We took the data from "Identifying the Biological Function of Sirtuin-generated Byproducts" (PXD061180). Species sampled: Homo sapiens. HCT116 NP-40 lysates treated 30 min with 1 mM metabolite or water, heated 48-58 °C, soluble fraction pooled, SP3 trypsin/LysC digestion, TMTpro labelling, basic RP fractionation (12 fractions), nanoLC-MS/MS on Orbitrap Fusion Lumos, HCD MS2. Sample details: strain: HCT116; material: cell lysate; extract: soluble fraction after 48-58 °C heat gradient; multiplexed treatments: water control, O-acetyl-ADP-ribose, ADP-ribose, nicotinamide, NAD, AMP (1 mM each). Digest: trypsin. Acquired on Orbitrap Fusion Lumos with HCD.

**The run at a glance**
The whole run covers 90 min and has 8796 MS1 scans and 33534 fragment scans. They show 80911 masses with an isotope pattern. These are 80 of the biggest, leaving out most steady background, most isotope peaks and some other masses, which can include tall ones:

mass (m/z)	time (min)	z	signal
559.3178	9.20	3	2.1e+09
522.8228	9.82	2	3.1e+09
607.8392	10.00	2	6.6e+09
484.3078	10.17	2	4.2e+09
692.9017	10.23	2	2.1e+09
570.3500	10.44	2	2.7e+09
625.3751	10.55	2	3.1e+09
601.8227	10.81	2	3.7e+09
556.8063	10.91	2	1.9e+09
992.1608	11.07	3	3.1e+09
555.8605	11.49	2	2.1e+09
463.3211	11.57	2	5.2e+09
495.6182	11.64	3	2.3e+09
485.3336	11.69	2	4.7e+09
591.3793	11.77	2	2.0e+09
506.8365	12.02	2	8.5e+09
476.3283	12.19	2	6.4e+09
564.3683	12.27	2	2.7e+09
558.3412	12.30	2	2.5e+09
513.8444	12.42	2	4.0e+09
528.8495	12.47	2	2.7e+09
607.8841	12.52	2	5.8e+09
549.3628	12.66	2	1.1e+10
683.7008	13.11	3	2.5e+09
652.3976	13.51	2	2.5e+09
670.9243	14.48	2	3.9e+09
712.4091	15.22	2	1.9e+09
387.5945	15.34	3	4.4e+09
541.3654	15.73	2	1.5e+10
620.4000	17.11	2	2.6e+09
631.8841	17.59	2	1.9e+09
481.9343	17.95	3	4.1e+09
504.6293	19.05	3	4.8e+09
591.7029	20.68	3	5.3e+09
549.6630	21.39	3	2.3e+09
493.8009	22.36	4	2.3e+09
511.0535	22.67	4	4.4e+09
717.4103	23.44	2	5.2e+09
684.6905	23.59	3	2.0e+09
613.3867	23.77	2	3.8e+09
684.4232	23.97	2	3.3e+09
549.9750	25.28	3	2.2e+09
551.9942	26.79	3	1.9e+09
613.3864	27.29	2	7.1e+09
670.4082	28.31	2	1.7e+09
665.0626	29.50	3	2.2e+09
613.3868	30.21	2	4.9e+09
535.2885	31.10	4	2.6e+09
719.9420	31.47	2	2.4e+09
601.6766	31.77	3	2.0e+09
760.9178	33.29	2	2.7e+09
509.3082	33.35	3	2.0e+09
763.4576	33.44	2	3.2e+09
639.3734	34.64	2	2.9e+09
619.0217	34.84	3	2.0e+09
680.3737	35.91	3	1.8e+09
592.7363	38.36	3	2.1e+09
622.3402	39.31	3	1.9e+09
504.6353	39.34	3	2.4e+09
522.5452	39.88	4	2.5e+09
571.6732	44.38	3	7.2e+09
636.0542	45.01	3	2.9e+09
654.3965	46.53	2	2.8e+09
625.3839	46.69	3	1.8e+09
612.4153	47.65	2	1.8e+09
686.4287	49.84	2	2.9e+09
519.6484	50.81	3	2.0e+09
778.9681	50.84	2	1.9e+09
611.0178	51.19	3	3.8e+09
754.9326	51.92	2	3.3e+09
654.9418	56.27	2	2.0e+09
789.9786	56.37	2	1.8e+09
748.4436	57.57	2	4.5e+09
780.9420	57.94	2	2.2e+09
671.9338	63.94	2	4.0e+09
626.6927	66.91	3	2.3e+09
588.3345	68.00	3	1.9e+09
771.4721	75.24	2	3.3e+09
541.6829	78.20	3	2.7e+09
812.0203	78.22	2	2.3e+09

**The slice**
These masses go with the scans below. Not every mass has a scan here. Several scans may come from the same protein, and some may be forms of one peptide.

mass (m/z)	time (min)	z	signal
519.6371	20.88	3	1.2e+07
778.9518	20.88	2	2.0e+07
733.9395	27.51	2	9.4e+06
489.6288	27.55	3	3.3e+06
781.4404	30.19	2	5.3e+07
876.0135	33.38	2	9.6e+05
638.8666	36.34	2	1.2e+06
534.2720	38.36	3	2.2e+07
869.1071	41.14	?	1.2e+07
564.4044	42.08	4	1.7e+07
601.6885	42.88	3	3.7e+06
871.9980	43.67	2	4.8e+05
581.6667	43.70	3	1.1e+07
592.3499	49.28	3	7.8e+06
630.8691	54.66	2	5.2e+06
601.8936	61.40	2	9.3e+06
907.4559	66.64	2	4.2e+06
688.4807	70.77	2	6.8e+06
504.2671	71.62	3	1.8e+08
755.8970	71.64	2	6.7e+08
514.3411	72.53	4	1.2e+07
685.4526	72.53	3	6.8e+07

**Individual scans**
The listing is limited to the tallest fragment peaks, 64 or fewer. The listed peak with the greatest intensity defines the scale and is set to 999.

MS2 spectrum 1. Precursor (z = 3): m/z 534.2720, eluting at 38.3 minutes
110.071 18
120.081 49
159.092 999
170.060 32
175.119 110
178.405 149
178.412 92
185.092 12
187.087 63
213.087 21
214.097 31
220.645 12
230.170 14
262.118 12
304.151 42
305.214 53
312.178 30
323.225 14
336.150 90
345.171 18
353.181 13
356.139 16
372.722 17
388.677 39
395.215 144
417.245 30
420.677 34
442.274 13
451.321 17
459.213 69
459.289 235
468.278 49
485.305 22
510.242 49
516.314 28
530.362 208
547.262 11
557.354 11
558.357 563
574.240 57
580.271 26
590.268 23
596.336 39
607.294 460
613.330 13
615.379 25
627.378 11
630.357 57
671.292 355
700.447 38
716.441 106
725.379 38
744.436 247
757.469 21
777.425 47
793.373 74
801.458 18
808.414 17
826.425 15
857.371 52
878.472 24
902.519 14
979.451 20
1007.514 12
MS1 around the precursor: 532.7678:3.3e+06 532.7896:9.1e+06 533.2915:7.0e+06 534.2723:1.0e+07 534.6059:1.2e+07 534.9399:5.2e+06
Sequence: (tmtpro)-PGVWWPDM(ox)HR
Confidence in the match: 99%
Competing matches: none close
Protein: Xaa-Pro dipeptidase (PEPD, P12955)
Marked peaks: 175.119 (y1), 312.178 (y2), 459.213 (y3), 574.240 (y4), 671.292 (y5), 336.150 (y5++), 857.371 (y6), 459.289 (b2), 558.357 (b3), 744.436 (b4), 395.215 (y3-CH4SO), 510.242 (y4-CH4SO), 607.294 (y5-CH4SO), 304.151 (y5-CH4SO++), 793.373 (y6-CH4SO), 420.677 (y6-NH3++), 979.451 (y7-CH4SO), 530.362 (a3), 716.441 (a4), 185.092 (int(PD-CO)), 213.087 (int(PD)), 110.071 (imm. H), 159.092 (imm. W), 305.214 (cleaved tag)

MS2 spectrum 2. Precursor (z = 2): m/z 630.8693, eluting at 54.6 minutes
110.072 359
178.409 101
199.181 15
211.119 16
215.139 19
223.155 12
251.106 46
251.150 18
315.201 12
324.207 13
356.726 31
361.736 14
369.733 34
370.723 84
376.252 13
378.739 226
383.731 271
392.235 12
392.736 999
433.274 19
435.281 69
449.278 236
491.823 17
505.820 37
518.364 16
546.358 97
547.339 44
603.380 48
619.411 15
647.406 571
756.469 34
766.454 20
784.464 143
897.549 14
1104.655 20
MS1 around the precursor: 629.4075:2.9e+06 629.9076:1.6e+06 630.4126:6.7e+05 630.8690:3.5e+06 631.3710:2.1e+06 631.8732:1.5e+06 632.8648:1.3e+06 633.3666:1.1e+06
Sequence: (tmtpro)-AGLTHIITM
Confidence in the match: 50%
Competing matches: (tmtpro)-AGLTHLITM (50%)
I/L variants: identical fragment masses.
Protein: Phosphoribosyl pyrophosphate synthase-associated protein 2 (PRPSAP2, O60256) (or a close relative)
Marked peaks (best match): 251.106 (y2), 376.252 (b1), 433.274 (b2), 546.358 (b3), 647.406 (b4), 784.464 (b5), 392.736 (b5++), 897.549 (b6), 449.278 (b6++), 505.820 (b7++), 766.454 (b5-H2O), 383.731 (b5-H2O++), 547.339 (b8-H2O++), 518.364 (a3), 619.411 (a4), 756.469 (a5), 215.139 (int(LT)), 223.155 (int(HI-CO)), 251.150 (int(HI)), 110.072 (imm. H)

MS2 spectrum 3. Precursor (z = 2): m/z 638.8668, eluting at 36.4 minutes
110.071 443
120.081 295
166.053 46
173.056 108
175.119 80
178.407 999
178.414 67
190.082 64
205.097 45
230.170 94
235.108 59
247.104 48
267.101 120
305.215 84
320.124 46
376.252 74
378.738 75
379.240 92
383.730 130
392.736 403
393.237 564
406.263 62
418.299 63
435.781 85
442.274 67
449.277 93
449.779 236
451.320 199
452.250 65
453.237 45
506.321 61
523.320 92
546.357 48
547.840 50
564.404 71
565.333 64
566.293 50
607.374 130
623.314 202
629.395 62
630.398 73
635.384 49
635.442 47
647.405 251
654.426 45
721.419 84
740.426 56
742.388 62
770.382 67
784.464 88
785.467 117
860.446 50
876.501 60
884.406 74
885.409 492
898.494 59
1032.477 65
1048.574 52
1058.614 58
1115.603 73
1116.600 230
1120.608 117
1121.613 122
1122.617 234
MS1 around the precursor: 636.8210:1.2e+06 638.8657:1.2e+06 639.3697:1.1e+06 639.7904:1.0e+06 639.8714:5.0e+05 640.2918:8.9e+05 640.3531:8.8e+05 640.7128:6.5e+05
Sequence: (tmtpro)-AGLTHIITM(ox)
Confidence in the match: 50%
Competing matches: (tmtpro)-AGLTHLITM(ox) (50%)
I/L variants: identical fragment masses.
Protein: Phosphoribosyl pyrophosphate synthase-associated protein 2 (PRPSAP2, O60256) (or a close relative)
Marked peaks (best match): 166.053 (y1), 267.101 (y2), 376.252 (b1), 546.357 (b3), 647.405 (b4), 784.464 (b5), 392.736 (b5++), 449.277 (b6++), 629.395 (b4-H2O), 383.730 (b5-H2O++), 110.071 (imm. H), 305.215 (cleaved tag)

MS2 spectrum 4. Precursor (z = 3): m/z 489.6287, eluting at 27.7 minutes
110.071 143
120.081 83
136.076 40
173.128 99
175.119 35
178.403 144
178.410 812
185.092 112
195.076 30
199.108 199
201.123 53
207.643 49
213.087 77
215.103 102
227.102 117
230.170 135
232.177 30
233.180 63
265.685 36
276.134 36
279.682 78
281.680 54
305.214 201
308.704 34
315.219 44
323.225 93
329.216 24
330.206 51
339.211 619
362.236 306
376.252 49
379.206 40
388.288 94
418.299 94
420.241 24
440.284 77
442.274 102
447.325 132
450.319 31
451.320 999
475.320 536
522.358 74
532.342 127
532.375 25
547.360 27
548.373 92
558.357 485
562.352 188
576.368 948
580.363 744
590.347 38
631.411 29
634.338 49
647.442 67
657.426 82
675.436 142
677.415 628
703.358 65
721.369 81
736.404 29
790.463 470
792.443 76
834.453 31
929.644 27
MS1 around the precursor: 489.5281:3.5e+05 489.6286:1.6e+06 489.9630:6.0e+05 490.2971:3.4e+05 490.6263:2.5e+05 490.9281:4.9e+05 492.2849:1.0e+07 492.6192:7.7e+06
Sequence: (tmtpro)-GLTVDPEK(tmtpro)
Confidence in the match: 99%
Competing matches: none close
Protein: N-terminal kinase-like protein (SCYL1, Q96KG9)
Marked peaks: 451.320 (y1), 580.363 (y2), 677.415 (y3), 339.211 (y3++), 792.443 (y4), 362.236 (b1), 475.320 (b2), 576.368 (b3), 675.436 (b4), 790.463 (b5), 562.352 (y2-H2O), 281.680 (y2-H2O++), 330.206 (y3-H2O++), 558.357 (b3-H2O), 657.426 (b4-H2O), 447.325 (a2), 548.373 (a3), 647.442 (a4), 173.128 (int(TV-CO)), 185.092 (int(DP-CO)), 199.108 (int(PE-CO)), 201.123 (int(TV)), 213.087 (int(DP)), 215.103 (int(VD)), 227.102 (int(PE)), 305.214 (cleaved tag)

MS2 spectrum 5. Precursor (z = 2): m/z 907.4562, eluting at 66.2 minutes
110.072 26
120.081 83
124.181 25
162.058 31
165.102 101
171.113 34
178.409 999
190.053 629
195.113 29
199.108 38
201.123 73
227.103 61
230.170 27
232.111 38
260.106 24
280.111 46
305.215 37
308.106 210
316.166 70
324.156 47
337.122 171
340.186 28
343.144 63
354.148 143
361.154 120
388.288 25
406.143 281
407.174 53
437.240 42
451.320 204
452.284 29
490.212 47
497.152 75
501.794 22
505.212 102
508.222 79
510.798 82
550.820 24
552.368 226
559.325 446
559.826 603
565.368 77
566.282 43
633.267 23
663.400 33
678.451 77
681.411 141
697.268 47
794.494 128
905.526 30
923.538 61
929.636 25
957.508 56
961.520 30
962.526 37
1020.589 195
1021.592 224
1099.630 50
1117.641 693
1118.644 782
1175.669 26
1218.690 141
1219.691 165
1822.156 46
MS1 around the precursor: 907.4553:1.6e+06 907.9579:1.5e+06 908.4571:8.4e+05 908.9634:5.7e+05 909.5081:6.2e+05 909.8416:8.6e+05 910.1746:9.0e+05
Sequence: (ac)-M(ox)FC(cam)VTPPELETK(tmtpro)
Confidence in the match: 99%
Competing matches: none close
Protein: Phosphoribosyl pyrophosphate synthase-associated protein 2 (PRPSAP2, O60256)
Marked peaks: 451.320 (y1), 552.368 (y2), 681.411 (y3), 794.494 (y4), 923.538 (y5), 1020.589 (y6), 510.798 (y6++), 1117.641 (y7), 559.325 (y7++), 1218.690 (y8), 190.053 (b1), 337.122 (b2), 497.152 (b3), 697.268 (b5), 663.400 (y3-H2O), 905.526 (y5-H2O), 501.794 (y6-H2O++), 1099.630 (y7-H2O), 633.267 (b5-CH4SO), 162.058 (a1), 171.113 (int(TP-CO)), 195.113 (int(PP)), 199.108 (int(TP)), 201.123 (int(VT)), 227.103 (int(PE)), 232.111 (int(C(cam)V-CO)), 260.106 (int(C(cam)V)), 280.111 (int(FC(cam)-CO)), 308.106 (int(FC(cam))), 324.156 (int(PPE)), 340.186 (int(PEL)), 343.144 (int(C(cam)VT-H2O)), 361.154 (int(C(cam)VT)), 407.174 (int(FC(cam)V)), 437.240 (int(PPEL)), 508.222 (int(FC(cam)VT)), 566.282 (int(PPELE)), 120.081 (imm. F), 305.215 (cleaved tag), 559.826 (y7++ M+1), 1021.592 (y6 M+1), 1118.644 (y7 M+1), 1219.691 (y8 M+1)

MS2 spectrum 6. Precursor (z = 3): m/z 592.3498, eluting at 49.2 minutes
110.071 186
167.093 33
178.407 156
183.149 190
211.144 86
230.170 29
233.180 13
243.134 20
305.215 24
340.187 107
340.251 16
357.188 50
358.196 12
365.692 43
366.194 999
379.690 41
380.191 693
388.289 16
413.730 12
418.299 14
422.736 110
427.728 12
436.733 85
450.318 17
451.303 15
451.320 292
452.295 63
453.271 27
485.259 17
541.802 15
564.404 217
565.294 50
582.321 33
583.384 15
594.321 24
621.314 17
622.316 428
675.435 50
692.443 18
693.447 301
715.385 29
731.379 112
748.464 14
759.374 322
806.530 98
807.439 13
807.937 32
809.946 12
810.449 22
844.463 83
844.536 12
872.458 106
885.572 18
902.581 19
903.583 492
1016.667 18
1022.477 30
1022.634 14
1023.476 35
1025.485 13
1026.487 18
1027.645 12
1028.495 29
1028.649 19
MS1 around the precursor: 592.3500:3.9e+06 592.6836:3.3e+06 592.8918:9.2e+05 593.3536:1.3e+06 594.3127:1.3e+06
Sequence: (tmtpro)-YD(-h2o)GHLPIEIK(tmtpro)
Confidence in the match: 90%
Competing matches: none close
Protein: Nicotinamide phosphoribosyltransferase (NAMPT, P43490)
Marked peaks: 451.320 (y1), 564.404 (y2), 693.447 (y3), 806.530 (y4), 903.583 (y5), 452.295 (y5++), 1016.667 (y6), 565.294 (b2), 622.316 (b3), 759.374 (b4), 380.191 (b4++), 872.458 (b5), 436.733 (b5++), 485.259 (b6++), 541.802 (b7++), 675.435 (y3-H2O), 885.572 (y5-H2O), 427.728 (b5-H2O++), 594.321 (a3), 731.379 (a4), 844.463 (a5), 183.149 (int(LP-CO)), 211.144 (int(LP)), 243.134 (int(IE)), 340.187 (int(PIE)), 453.271 (int(LPIE)), 110.071 (imm. H), 305.215 (cleaved tag)

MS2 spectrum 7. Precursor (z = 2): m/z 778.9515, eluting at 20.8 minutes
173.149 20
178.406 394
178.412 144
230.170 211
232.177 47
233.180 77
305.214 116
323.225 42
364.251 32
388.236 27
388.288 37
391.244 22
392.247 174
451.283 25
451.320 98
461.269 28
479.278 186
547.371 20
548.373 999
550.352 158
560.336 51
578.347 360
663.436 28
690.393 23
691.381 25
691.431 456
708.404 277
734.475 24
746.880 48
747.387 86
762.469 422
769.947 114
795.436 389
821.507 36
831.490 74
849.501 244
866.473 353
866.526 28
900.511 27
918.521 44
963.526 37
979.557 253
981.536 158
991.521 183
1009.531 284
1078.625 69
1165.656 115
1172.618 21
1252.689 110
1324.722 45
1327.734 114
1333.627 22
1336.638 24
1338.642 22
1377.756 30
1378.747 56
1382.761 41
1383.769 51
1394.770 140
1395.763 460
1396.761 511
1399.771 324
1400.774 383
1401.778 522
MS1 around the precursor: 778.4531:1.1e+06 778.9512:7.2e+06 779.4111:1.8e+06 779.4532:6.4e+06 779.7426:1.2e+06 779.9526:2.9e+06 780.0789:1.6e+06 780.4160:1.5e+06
Sequence: (tmtpro)-SSVLASC(cam)PK(tmtpro)
Confidence in the match: 99%
Competing matches: none close
Protein: Transcription factor A, mitochondrial (TFAM, Q00059)
Marked peaks: 451.320 (y1), 548.373 (y2), 708.404 (y3), 795.436 (y4), 866.473 (y5), 979.557 (y6), 1078.625 (y7), 1165.656 (y8), 392.247 (b1), 479.278 (b2), 578.347 (b3), 691.431 (b4), 762.469 (b5), 849.501 (b6), 1009.531 (b7), 690.393 (y3-H2O), 691.381 (y3-NH3), 461.269 (b2-H2O), 560.336 (b3-H2O), 831.490 (b6-H2O), 991.521 (b7-H2O), 364.251 (a1), 451.283 (a2), 550.352 (a3), 663.436 (a4), 734.475 (a5), 821.507 (a6), 981.536 (a7), 769.947 (prec-H2O++), 305.214 (cleaved tag)

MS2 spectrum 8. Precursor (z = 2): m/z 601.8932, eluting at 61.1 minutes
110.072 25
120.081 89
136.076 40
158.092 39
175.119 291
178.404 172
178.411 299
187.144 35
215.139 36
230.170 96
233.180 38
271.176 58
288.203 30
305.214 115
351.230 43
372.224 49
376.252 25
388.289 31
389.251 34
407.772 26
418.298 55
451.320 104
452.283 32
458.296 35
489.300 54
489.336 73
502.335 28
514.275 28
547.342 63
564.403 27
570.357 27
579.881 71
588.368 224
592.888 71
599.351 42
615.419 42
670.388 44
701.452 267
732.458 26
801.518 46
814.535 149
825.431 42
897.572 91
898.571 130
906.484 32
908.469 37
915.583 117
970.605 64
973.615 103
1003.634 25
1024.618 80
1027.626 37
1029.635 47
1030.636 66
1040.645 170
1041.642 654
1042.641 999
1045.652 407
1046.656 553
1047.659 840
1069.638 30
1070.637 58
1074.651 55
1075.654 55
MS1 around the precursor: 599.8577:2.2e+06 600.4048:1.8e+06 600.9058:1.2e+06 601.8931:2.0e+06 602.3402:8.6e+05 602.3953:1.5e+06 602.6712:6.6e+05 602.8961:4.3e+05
Sequence: (tmtpro)-PSVLLTLR
Confidence in the match: 99%
Competing matches: none close
Protein: Xaa-Pro dipeptidase (PEPD, P12955)
Marked peaks: 175.119 (y1), 288.203 (y2), 389.251 (y3), 502.335 (y4), 615.419 (y5), 801.518 (y7), 489.300 (b2), 588.368 (b3), 701.452 (b4), 814.535 (b5), 915.583 (b6), 158.092 (y1-NH3), 271.176 (y2-NH3), 372.224 (y3-NH3), 570.357 (b3-H2O), 897.572 (b6-H2O), 592.888 (prec-H2O++), 305.214 (cleaved tag)

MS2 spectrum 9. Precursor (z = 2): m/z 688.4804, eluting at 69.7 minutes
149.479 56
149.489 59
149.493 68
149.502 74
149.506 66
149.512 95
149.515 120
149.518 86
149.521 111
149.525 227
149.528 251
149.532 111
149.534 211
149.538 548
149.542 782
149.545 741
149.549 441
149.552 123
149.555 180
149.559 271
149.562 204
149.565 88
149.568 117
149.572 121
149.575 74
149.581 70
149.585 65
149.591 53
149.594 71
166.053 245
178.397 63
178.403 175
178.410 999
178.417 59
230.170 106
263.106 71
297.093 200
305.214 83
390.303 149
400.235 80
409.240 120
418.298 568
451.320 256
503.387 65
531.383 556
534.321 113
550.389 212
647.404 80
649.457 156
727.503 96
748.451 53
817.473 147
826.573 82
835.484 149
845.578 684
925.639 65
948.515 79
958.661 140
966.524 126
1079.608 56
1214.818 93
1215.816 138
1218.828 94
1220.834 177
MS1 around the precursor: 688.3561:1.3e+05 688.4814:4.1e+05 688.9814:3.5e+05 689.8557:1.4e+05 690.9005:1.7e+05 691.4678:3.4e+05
Sequence: (tmtpro)-IIPVVVK(tmtpro)
Confidence in the match: 99%
Competing matches: none close
Protein: N-terminal kinase-like protein (SCYL1, Q96KG9)
Marked peaks: 451.320 (y1), 550.389 (y2), 649.457 (y3), 845.578 (y5), 958.661 (y6), 418.298 (b1), 531.383 (b2), 727.503 (b4), 826.573 (b5), 925.639 (b6), 390.303 (a1), 503.387 (a2), 305.214 (cleaved tag)

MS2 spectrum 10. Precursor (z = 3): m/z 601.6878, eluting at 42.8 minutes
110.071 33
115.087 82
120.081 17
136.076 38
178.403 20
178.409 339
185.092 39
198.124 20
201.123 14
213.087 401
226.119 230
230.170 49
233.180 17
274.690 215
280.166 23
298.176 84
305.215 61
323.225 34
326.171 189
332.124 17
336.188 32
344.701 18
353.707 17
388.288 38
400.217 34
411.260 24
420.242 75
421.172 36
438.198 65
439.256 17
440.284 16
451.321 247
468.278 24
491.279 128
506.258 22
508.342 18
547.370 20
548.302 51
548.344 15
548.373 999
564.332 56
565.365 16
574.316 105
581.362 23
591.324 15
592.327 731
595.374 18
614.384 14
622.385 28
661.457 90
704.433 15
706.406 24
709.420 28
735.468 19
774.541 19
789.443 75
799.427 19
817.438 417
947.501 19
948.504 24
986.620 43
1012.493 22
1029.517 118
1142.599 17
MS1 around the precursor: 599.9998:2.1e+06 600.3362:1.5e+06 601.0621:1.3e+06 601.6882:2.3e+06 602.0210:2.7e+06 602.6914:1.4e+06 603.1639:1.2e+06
Sequence: (tmtpro)-DATPQPDILPK(tmtpro)
Confidence in the match: 99%
Competing matches: none close
Protein: Zinc finger protein 114 (ZNF114, Q8NC26)
Marked peaks: 451.321 (y1), 548.373 (y2), 274.690 (y2++), 661.457 (y3), 774.541 (y4), 986.620 (y6), 420.242 (b1), 491.279 (b2), 592.327 (b3), 817.438 (b5), 1029.517 (b7), 1142.599 (b8), 574.316 (b3-H2O), 799.427 (b5-H2O), 1012.493 (b7-NH3), 564.332 (a3), 789.443 (a5), 185.092 (int(PD-CO)), 198.124 (int(PQ-CO)), 213.087 (int(PD)), 226.119 (int(PQ)), 326.171 (int(PDI)), 438.198 (int(PQPD)), 439.256 (int(PDIL)), 305.215 (cleaved tag)

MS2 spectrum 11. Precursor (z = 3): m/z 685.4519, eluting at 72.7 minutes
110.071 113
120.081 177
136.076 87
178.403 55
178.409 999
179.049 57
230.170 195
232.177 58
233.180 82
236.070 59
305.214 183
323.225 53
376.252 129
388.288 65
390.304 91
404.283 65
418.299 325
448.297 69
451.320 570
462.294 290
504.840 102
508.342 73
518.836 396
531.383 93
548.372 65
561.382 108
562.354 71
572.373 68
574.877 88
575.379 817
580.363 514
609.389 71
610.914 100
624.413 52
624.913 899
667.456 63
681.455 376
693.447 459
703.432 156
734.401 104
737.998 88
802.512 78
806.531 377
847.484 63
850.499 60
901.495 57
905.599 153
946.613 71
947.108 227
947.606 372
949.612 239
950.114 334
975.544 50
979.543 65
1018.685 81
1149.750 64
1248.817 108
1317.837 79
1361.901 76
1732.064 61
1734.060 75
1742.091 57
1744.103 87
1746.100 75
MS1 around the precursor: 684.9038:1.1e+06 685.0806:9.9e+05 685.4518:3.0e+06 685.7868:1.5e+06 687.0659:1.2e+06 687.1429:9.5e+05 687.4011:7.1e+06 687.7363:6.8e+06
Sequence: (tmtpro)-K(tmtpro)GEILVIIEK(tmtpro)
Confidence in the match: 90%
Competing matches: none close
Marked peaks: 451.320 (y1), 580.363 (y2), 693.447 (y3), 806.531 (y4), 905.599 (y5), 1018.685 (y6), 1317.837 (y9), 462.294 (b3++), 518.836 (b4++), 1149.750 (b5), 575.379 (b5++), 1248.817 (b6), 624.913 (b6++), 1361.901 (b7), 681.455 (b7++), 737.998 (b8++), 802.512 (b9++), 562.354 (y2-H2O), 305.214 (cleaved tag)

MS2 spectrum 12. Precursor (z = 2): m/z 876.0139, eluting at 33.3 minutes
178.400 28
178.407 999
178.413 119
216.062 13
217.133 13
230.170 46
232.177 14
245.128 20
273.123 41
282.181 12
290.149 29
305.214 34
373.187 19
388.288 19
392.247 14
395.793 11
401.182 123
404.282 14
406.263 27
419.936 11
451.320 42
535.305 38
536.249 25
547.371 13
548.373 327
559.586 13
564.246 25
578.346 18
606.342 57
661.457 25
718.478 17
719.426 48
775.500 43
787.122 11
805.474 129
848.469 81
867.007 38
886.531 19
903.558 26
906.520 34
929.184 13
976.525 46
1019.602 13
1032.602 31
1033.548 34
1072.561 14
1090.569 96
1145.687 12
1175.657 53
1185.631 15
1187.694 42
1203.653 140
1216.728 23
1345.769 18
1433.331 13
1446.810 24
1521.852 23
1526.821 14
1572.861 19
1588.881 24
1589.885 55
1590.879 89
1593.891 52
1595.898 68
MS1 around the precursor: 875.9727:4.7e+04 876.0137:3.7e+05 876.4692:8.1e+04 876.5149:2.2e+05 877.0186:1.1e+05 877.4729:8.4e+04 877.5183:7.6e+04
Sequence: (tmtpro)-TEALEQGGLPK(tmtpro)
Confidence in the match: 99%
Competing matches: none close
Protein: Cyclin-dependent kinase 7 (CDK7, P50613)
Marked peaks: 451.320 (y1), 548.373 (y2), 661.457 (y3), 718.478 (y4), 775.500 (y5), 903.558 (y6), 1032.602 (y7), 1145.687 (y8), 1216.728 (y9), 1345.769 (y10), 406.263 (b1), 535.305 (b2), 606.342 (b3), 719.426 (b4), 848.469 (b5), 976.525 (b6), 1033.548 (b7), 1090.569 (b8), 1203.653 (b9), 886.531 (y6-NH3), 1072.561 (b8-H2O), 578.346 (a3), 1175.657 (a9), 867.007 (prec-H2O++), 305.214 (cleaved tag)

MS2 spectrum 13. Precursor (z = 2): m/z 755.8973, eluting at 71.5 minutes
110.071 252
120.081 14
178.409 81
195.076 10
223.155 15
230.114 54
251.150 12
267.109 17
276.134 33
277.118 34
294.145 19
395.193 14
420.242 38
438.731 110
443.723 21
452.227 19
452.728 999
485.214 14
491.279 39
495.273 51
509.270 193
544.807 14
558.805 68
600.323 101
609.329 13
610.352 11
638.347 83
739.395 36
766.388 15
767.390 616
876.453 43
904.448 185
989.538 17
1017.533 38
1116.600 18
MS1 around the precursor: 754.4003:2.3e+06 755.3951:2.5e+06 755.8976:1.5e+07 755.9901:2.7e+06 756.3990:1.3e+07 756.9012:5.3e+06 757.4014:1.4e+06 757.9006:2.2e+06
Sequence: (tmtpro)-DAFEHIVTQF
Confidence in the match: 99%
Competing matches: none close
Protein: Nicotinamide phosphoribosyltransferase (NAMPT, P43490)
Marked peaks: 294.145 (y2), 395.193 (y3), 420.242 (b1), 491.279 (b2), 638.347 (b3), 767.390 (b4), 904.448 (b5), 452.728 (b5++), 1017.533 (b6), 509.270 (b6++), 1116.600 (b7), 558.805 (b7++), 609.329 (b8++), 276.134 (y2-H2O), 277.118 (y2-NH3), 443.723 (b5-H2O++), 600.323 (b8-H2O++), 610.352 (a3), 739.395 (a4), 876.453 (a5), 989.538 (a6), 223.155 (int(HI-CO)), 230.114 (int(TQ)), 251.150 (int(HI)), 267.109 (int(EH)), 485.214 (int(AFEH)), 110.071 (imm. H), 120.081 (imm. F)

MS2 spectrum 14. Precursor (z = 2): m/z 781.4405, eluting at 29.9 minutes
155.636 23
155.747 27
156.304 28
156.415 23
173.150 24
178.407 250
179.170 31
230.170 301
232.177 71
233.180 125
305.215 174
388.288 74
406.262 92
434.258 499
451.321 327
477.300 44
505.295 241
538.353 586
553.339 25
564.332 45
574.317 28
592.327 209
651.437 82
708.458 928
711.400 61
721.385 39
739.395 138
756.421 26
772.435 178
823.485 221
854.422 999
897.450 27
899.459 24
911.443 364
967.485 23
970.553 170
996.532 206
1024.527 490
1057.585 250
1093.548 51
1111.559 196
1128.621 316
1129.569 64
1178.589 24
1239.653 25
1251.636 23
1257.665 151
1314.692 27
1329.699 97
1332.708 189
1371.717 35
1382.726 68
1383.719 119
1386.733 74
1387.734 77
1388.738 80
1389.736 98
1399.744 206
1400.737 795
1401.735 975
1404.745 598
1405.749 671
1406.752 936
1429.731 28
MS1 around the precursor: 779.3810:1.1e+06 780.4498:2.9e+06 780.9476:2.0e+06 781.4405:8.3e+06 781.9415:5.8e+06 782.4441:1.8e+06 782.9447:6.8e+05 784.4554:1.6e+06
Sequence: (tmtpro)-EASFDGISK(tmtpro)
Confidence in the match: 99%
Competing matches: none close
Protein: Xaa-Pro dipeptidase (PEPD, P12955)
Marked peaks: 451.321 (y1), 538.353 (y2), 651.437 (y3), 708.458 (y4), 823.485 (y5), 970.553 (y6), 1057.585 (y7), 1128.621 (y8), 434.258 (b1), 505.295 (b2), 592.327 (b3), 739.395 (b4), 854.422 (b5), 911.443 (b6), 1024.527 (b7), 1111.559 (b8), 574.317 (b3-H2O), 721.385 (b4-H2O), 1093.548 (b8-H2O), 406.262 (a1), 477.300 (a2), 564.332 (a3), 711.400 (a4), 996.532 (a7), 772.435 (prec-H2O++), 305.215 (cleaved tag)

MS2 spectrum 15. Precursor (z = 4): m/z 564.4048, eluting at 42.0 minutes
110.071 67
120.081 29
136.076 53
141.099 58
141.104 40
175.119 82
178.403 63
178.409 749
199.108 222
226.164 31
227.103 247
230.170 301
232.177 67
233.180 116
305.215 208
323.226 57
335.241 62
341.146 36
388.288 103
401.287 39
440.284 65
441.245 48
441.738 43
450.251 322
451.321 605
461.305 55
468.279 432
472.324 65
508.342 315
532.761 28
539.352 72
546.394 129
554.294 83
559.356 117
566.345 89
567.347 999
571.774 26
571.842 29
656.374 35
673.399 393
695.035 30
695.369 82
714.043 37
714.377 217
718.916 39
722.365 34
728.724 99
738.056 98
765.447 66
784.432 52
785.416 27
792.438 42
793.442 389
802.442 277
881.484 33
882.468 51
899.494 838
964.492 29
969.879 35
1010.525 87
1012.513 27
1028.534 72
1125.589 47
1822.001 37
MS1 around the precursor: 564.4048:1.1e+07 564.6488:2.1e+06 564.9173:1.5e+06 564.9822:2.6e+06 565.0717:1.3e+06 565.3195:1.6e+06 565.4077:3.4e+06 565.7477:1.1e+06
Sequence: unknown

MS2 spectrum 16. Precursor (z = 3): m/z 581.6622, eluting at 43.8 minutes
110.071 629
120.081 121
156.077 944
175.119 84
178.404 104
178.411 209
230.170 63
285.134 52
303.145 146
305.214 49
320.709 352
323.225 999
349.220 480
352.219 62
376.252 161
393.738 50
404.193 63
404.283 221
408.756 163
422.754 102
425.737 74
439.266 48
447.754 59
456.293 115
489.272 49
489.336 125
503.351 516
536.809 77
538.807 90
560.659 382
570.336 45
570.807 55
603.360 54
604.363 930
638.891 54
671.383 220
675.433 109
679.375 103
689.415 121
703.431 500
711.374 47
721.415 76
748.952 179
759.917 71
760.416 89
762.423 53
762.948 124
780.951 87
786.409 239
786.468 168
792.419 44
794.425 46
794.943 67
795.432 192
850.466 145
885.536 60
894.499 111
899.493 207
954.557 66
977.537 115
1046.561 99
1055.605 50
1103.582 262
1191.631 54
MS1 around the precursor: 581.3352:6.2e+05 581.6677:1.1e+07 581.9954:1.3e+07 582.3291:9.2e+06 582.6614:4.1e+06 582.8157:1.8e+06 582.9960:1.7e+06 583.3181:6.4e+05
Sequence: (tmtpro)-VVHGFLDTNPAIR
Confidence in the match: 90%
Competing matches: none close
Protein: N-terminal kinase-like protein (SCYL1, Q96KG9)
Marked peaks: 175.119 (y1), 456.293 (y4), 570.336 (y5), 671.383 (y6), 786.409 (y7), 899.493 (y8), 1046.561 (y9), 1103.582 (y10), 404.283 (b1), 503.351 (b2), 320.709 (b3++), 349.220 (b4++), 422.754 (b5++), 536.809 (b7++), 439.266 (y4-NH3), 110.071 (imm. H), 120.081 (imm. F), 305.214 (cleaved tag)

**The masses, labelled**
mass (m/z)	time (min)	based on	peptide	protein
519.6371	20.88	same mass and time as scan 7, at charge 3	(tmtpro)-SSVLASC(cam)PK(tmtpro)	TFAM
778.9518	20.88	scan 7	(tmtpro)-SSVLASC(cam)PK(tmtpro)	TFAM
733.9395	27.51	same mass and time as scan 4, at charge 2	(tmtpro)-GLTVDPEK(tmtpro)	SCYL1
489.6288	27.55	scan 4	(tmtpro)-GLTVDPEK(tmtpro)	SCYL1
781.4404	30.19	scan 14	(tmtpro)-EASFDGISK(tmtpro)	PEPD
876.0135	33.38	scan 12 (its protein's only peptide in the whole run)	(tmtpro)-TEALEQGGLPK(tmtpro)	CDK7 (rests on one peptide)
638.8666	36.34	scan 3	(tmtpro)-AGLTHIITM(ox) (I or L uncertain)	PRPSAP2 (or a close relative)
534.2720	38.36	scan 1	(tmtpro)-PGVWWPDM(ox)HR	PEPD
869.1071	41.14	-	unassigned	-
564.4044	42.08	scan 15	unassigned	-
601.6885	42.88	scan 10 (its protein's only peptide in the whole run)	(tmtpro)-DATPQPDILPK(tmtpro)	ZNF114 (rests on one peptide)
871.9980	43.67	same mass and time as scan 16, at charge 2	(tmtpro)-VVHGFLDTNPAIR	SCYL1
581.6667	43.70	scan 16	(tmtpro)-VVHGFLDTNPAIR	SCYL1
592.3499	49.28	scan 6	(tmtpro)-YD(-h2o)GHLPIEIK(tmtpro)	NAMPT
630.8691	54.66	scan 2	(tmtpro)-AGLTHIITM (I or L uncertain)	PRPSAP2 (or a close relative)
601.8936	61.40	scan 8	(tmtpro)-PSVLLTLR	PEPD
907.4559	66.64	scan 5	(ac)-M(ox)FC(cam)VTPPELETK(tmtpro)	PRPSAP2
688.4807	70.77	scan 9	(tmtpro)-IIPVVVK(tmtpro)	SCYL1
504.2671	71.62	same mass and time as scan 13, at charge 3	(tmtpro)-DAFEHIVTQF	NAMPT
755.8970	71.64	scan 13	(tmtpro)-DAFEHIVTQF	NAMPT
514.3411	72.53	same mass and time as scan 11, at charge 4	(tmtpro)-K(tmtpro)GEILVIIEK(tmtpro)	-
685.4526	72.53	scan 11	(tmtpro)-K(tmtpro)GEILVIIEK(tmtpro)	-

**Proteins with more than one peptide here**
- Scans 1, 8 and 14: 3 peptides of Xaa-Pro dipeptidase (PEPD, P12955). These scans cover residues 141-148, 160-168 and 322-331 of its 493 residues.
- Scans 2, 3 and 5: 2 peptides of Phosphoribosyl pyrophosphate synthase-associated protein 2 (PRPSAP2, O60256). These scans cover residues 1-12 and 137-145 of its 369 residues. 1 of the peptides could also come from a close relative.
- Scans 4, 9 and 16: 3 peptides of N-terminal kinase-like protein (SCYL1, Q96KG9). These scans cover residues 350-356, 393-405 and 513-520 of its 808 residues.
- Scans 6 and 13: 2 peptides of Nicotinamide phosphoribosyltransferase (NAMPT, P43490). These scans cover residues 108-117 and 260-269 of its 491 residues.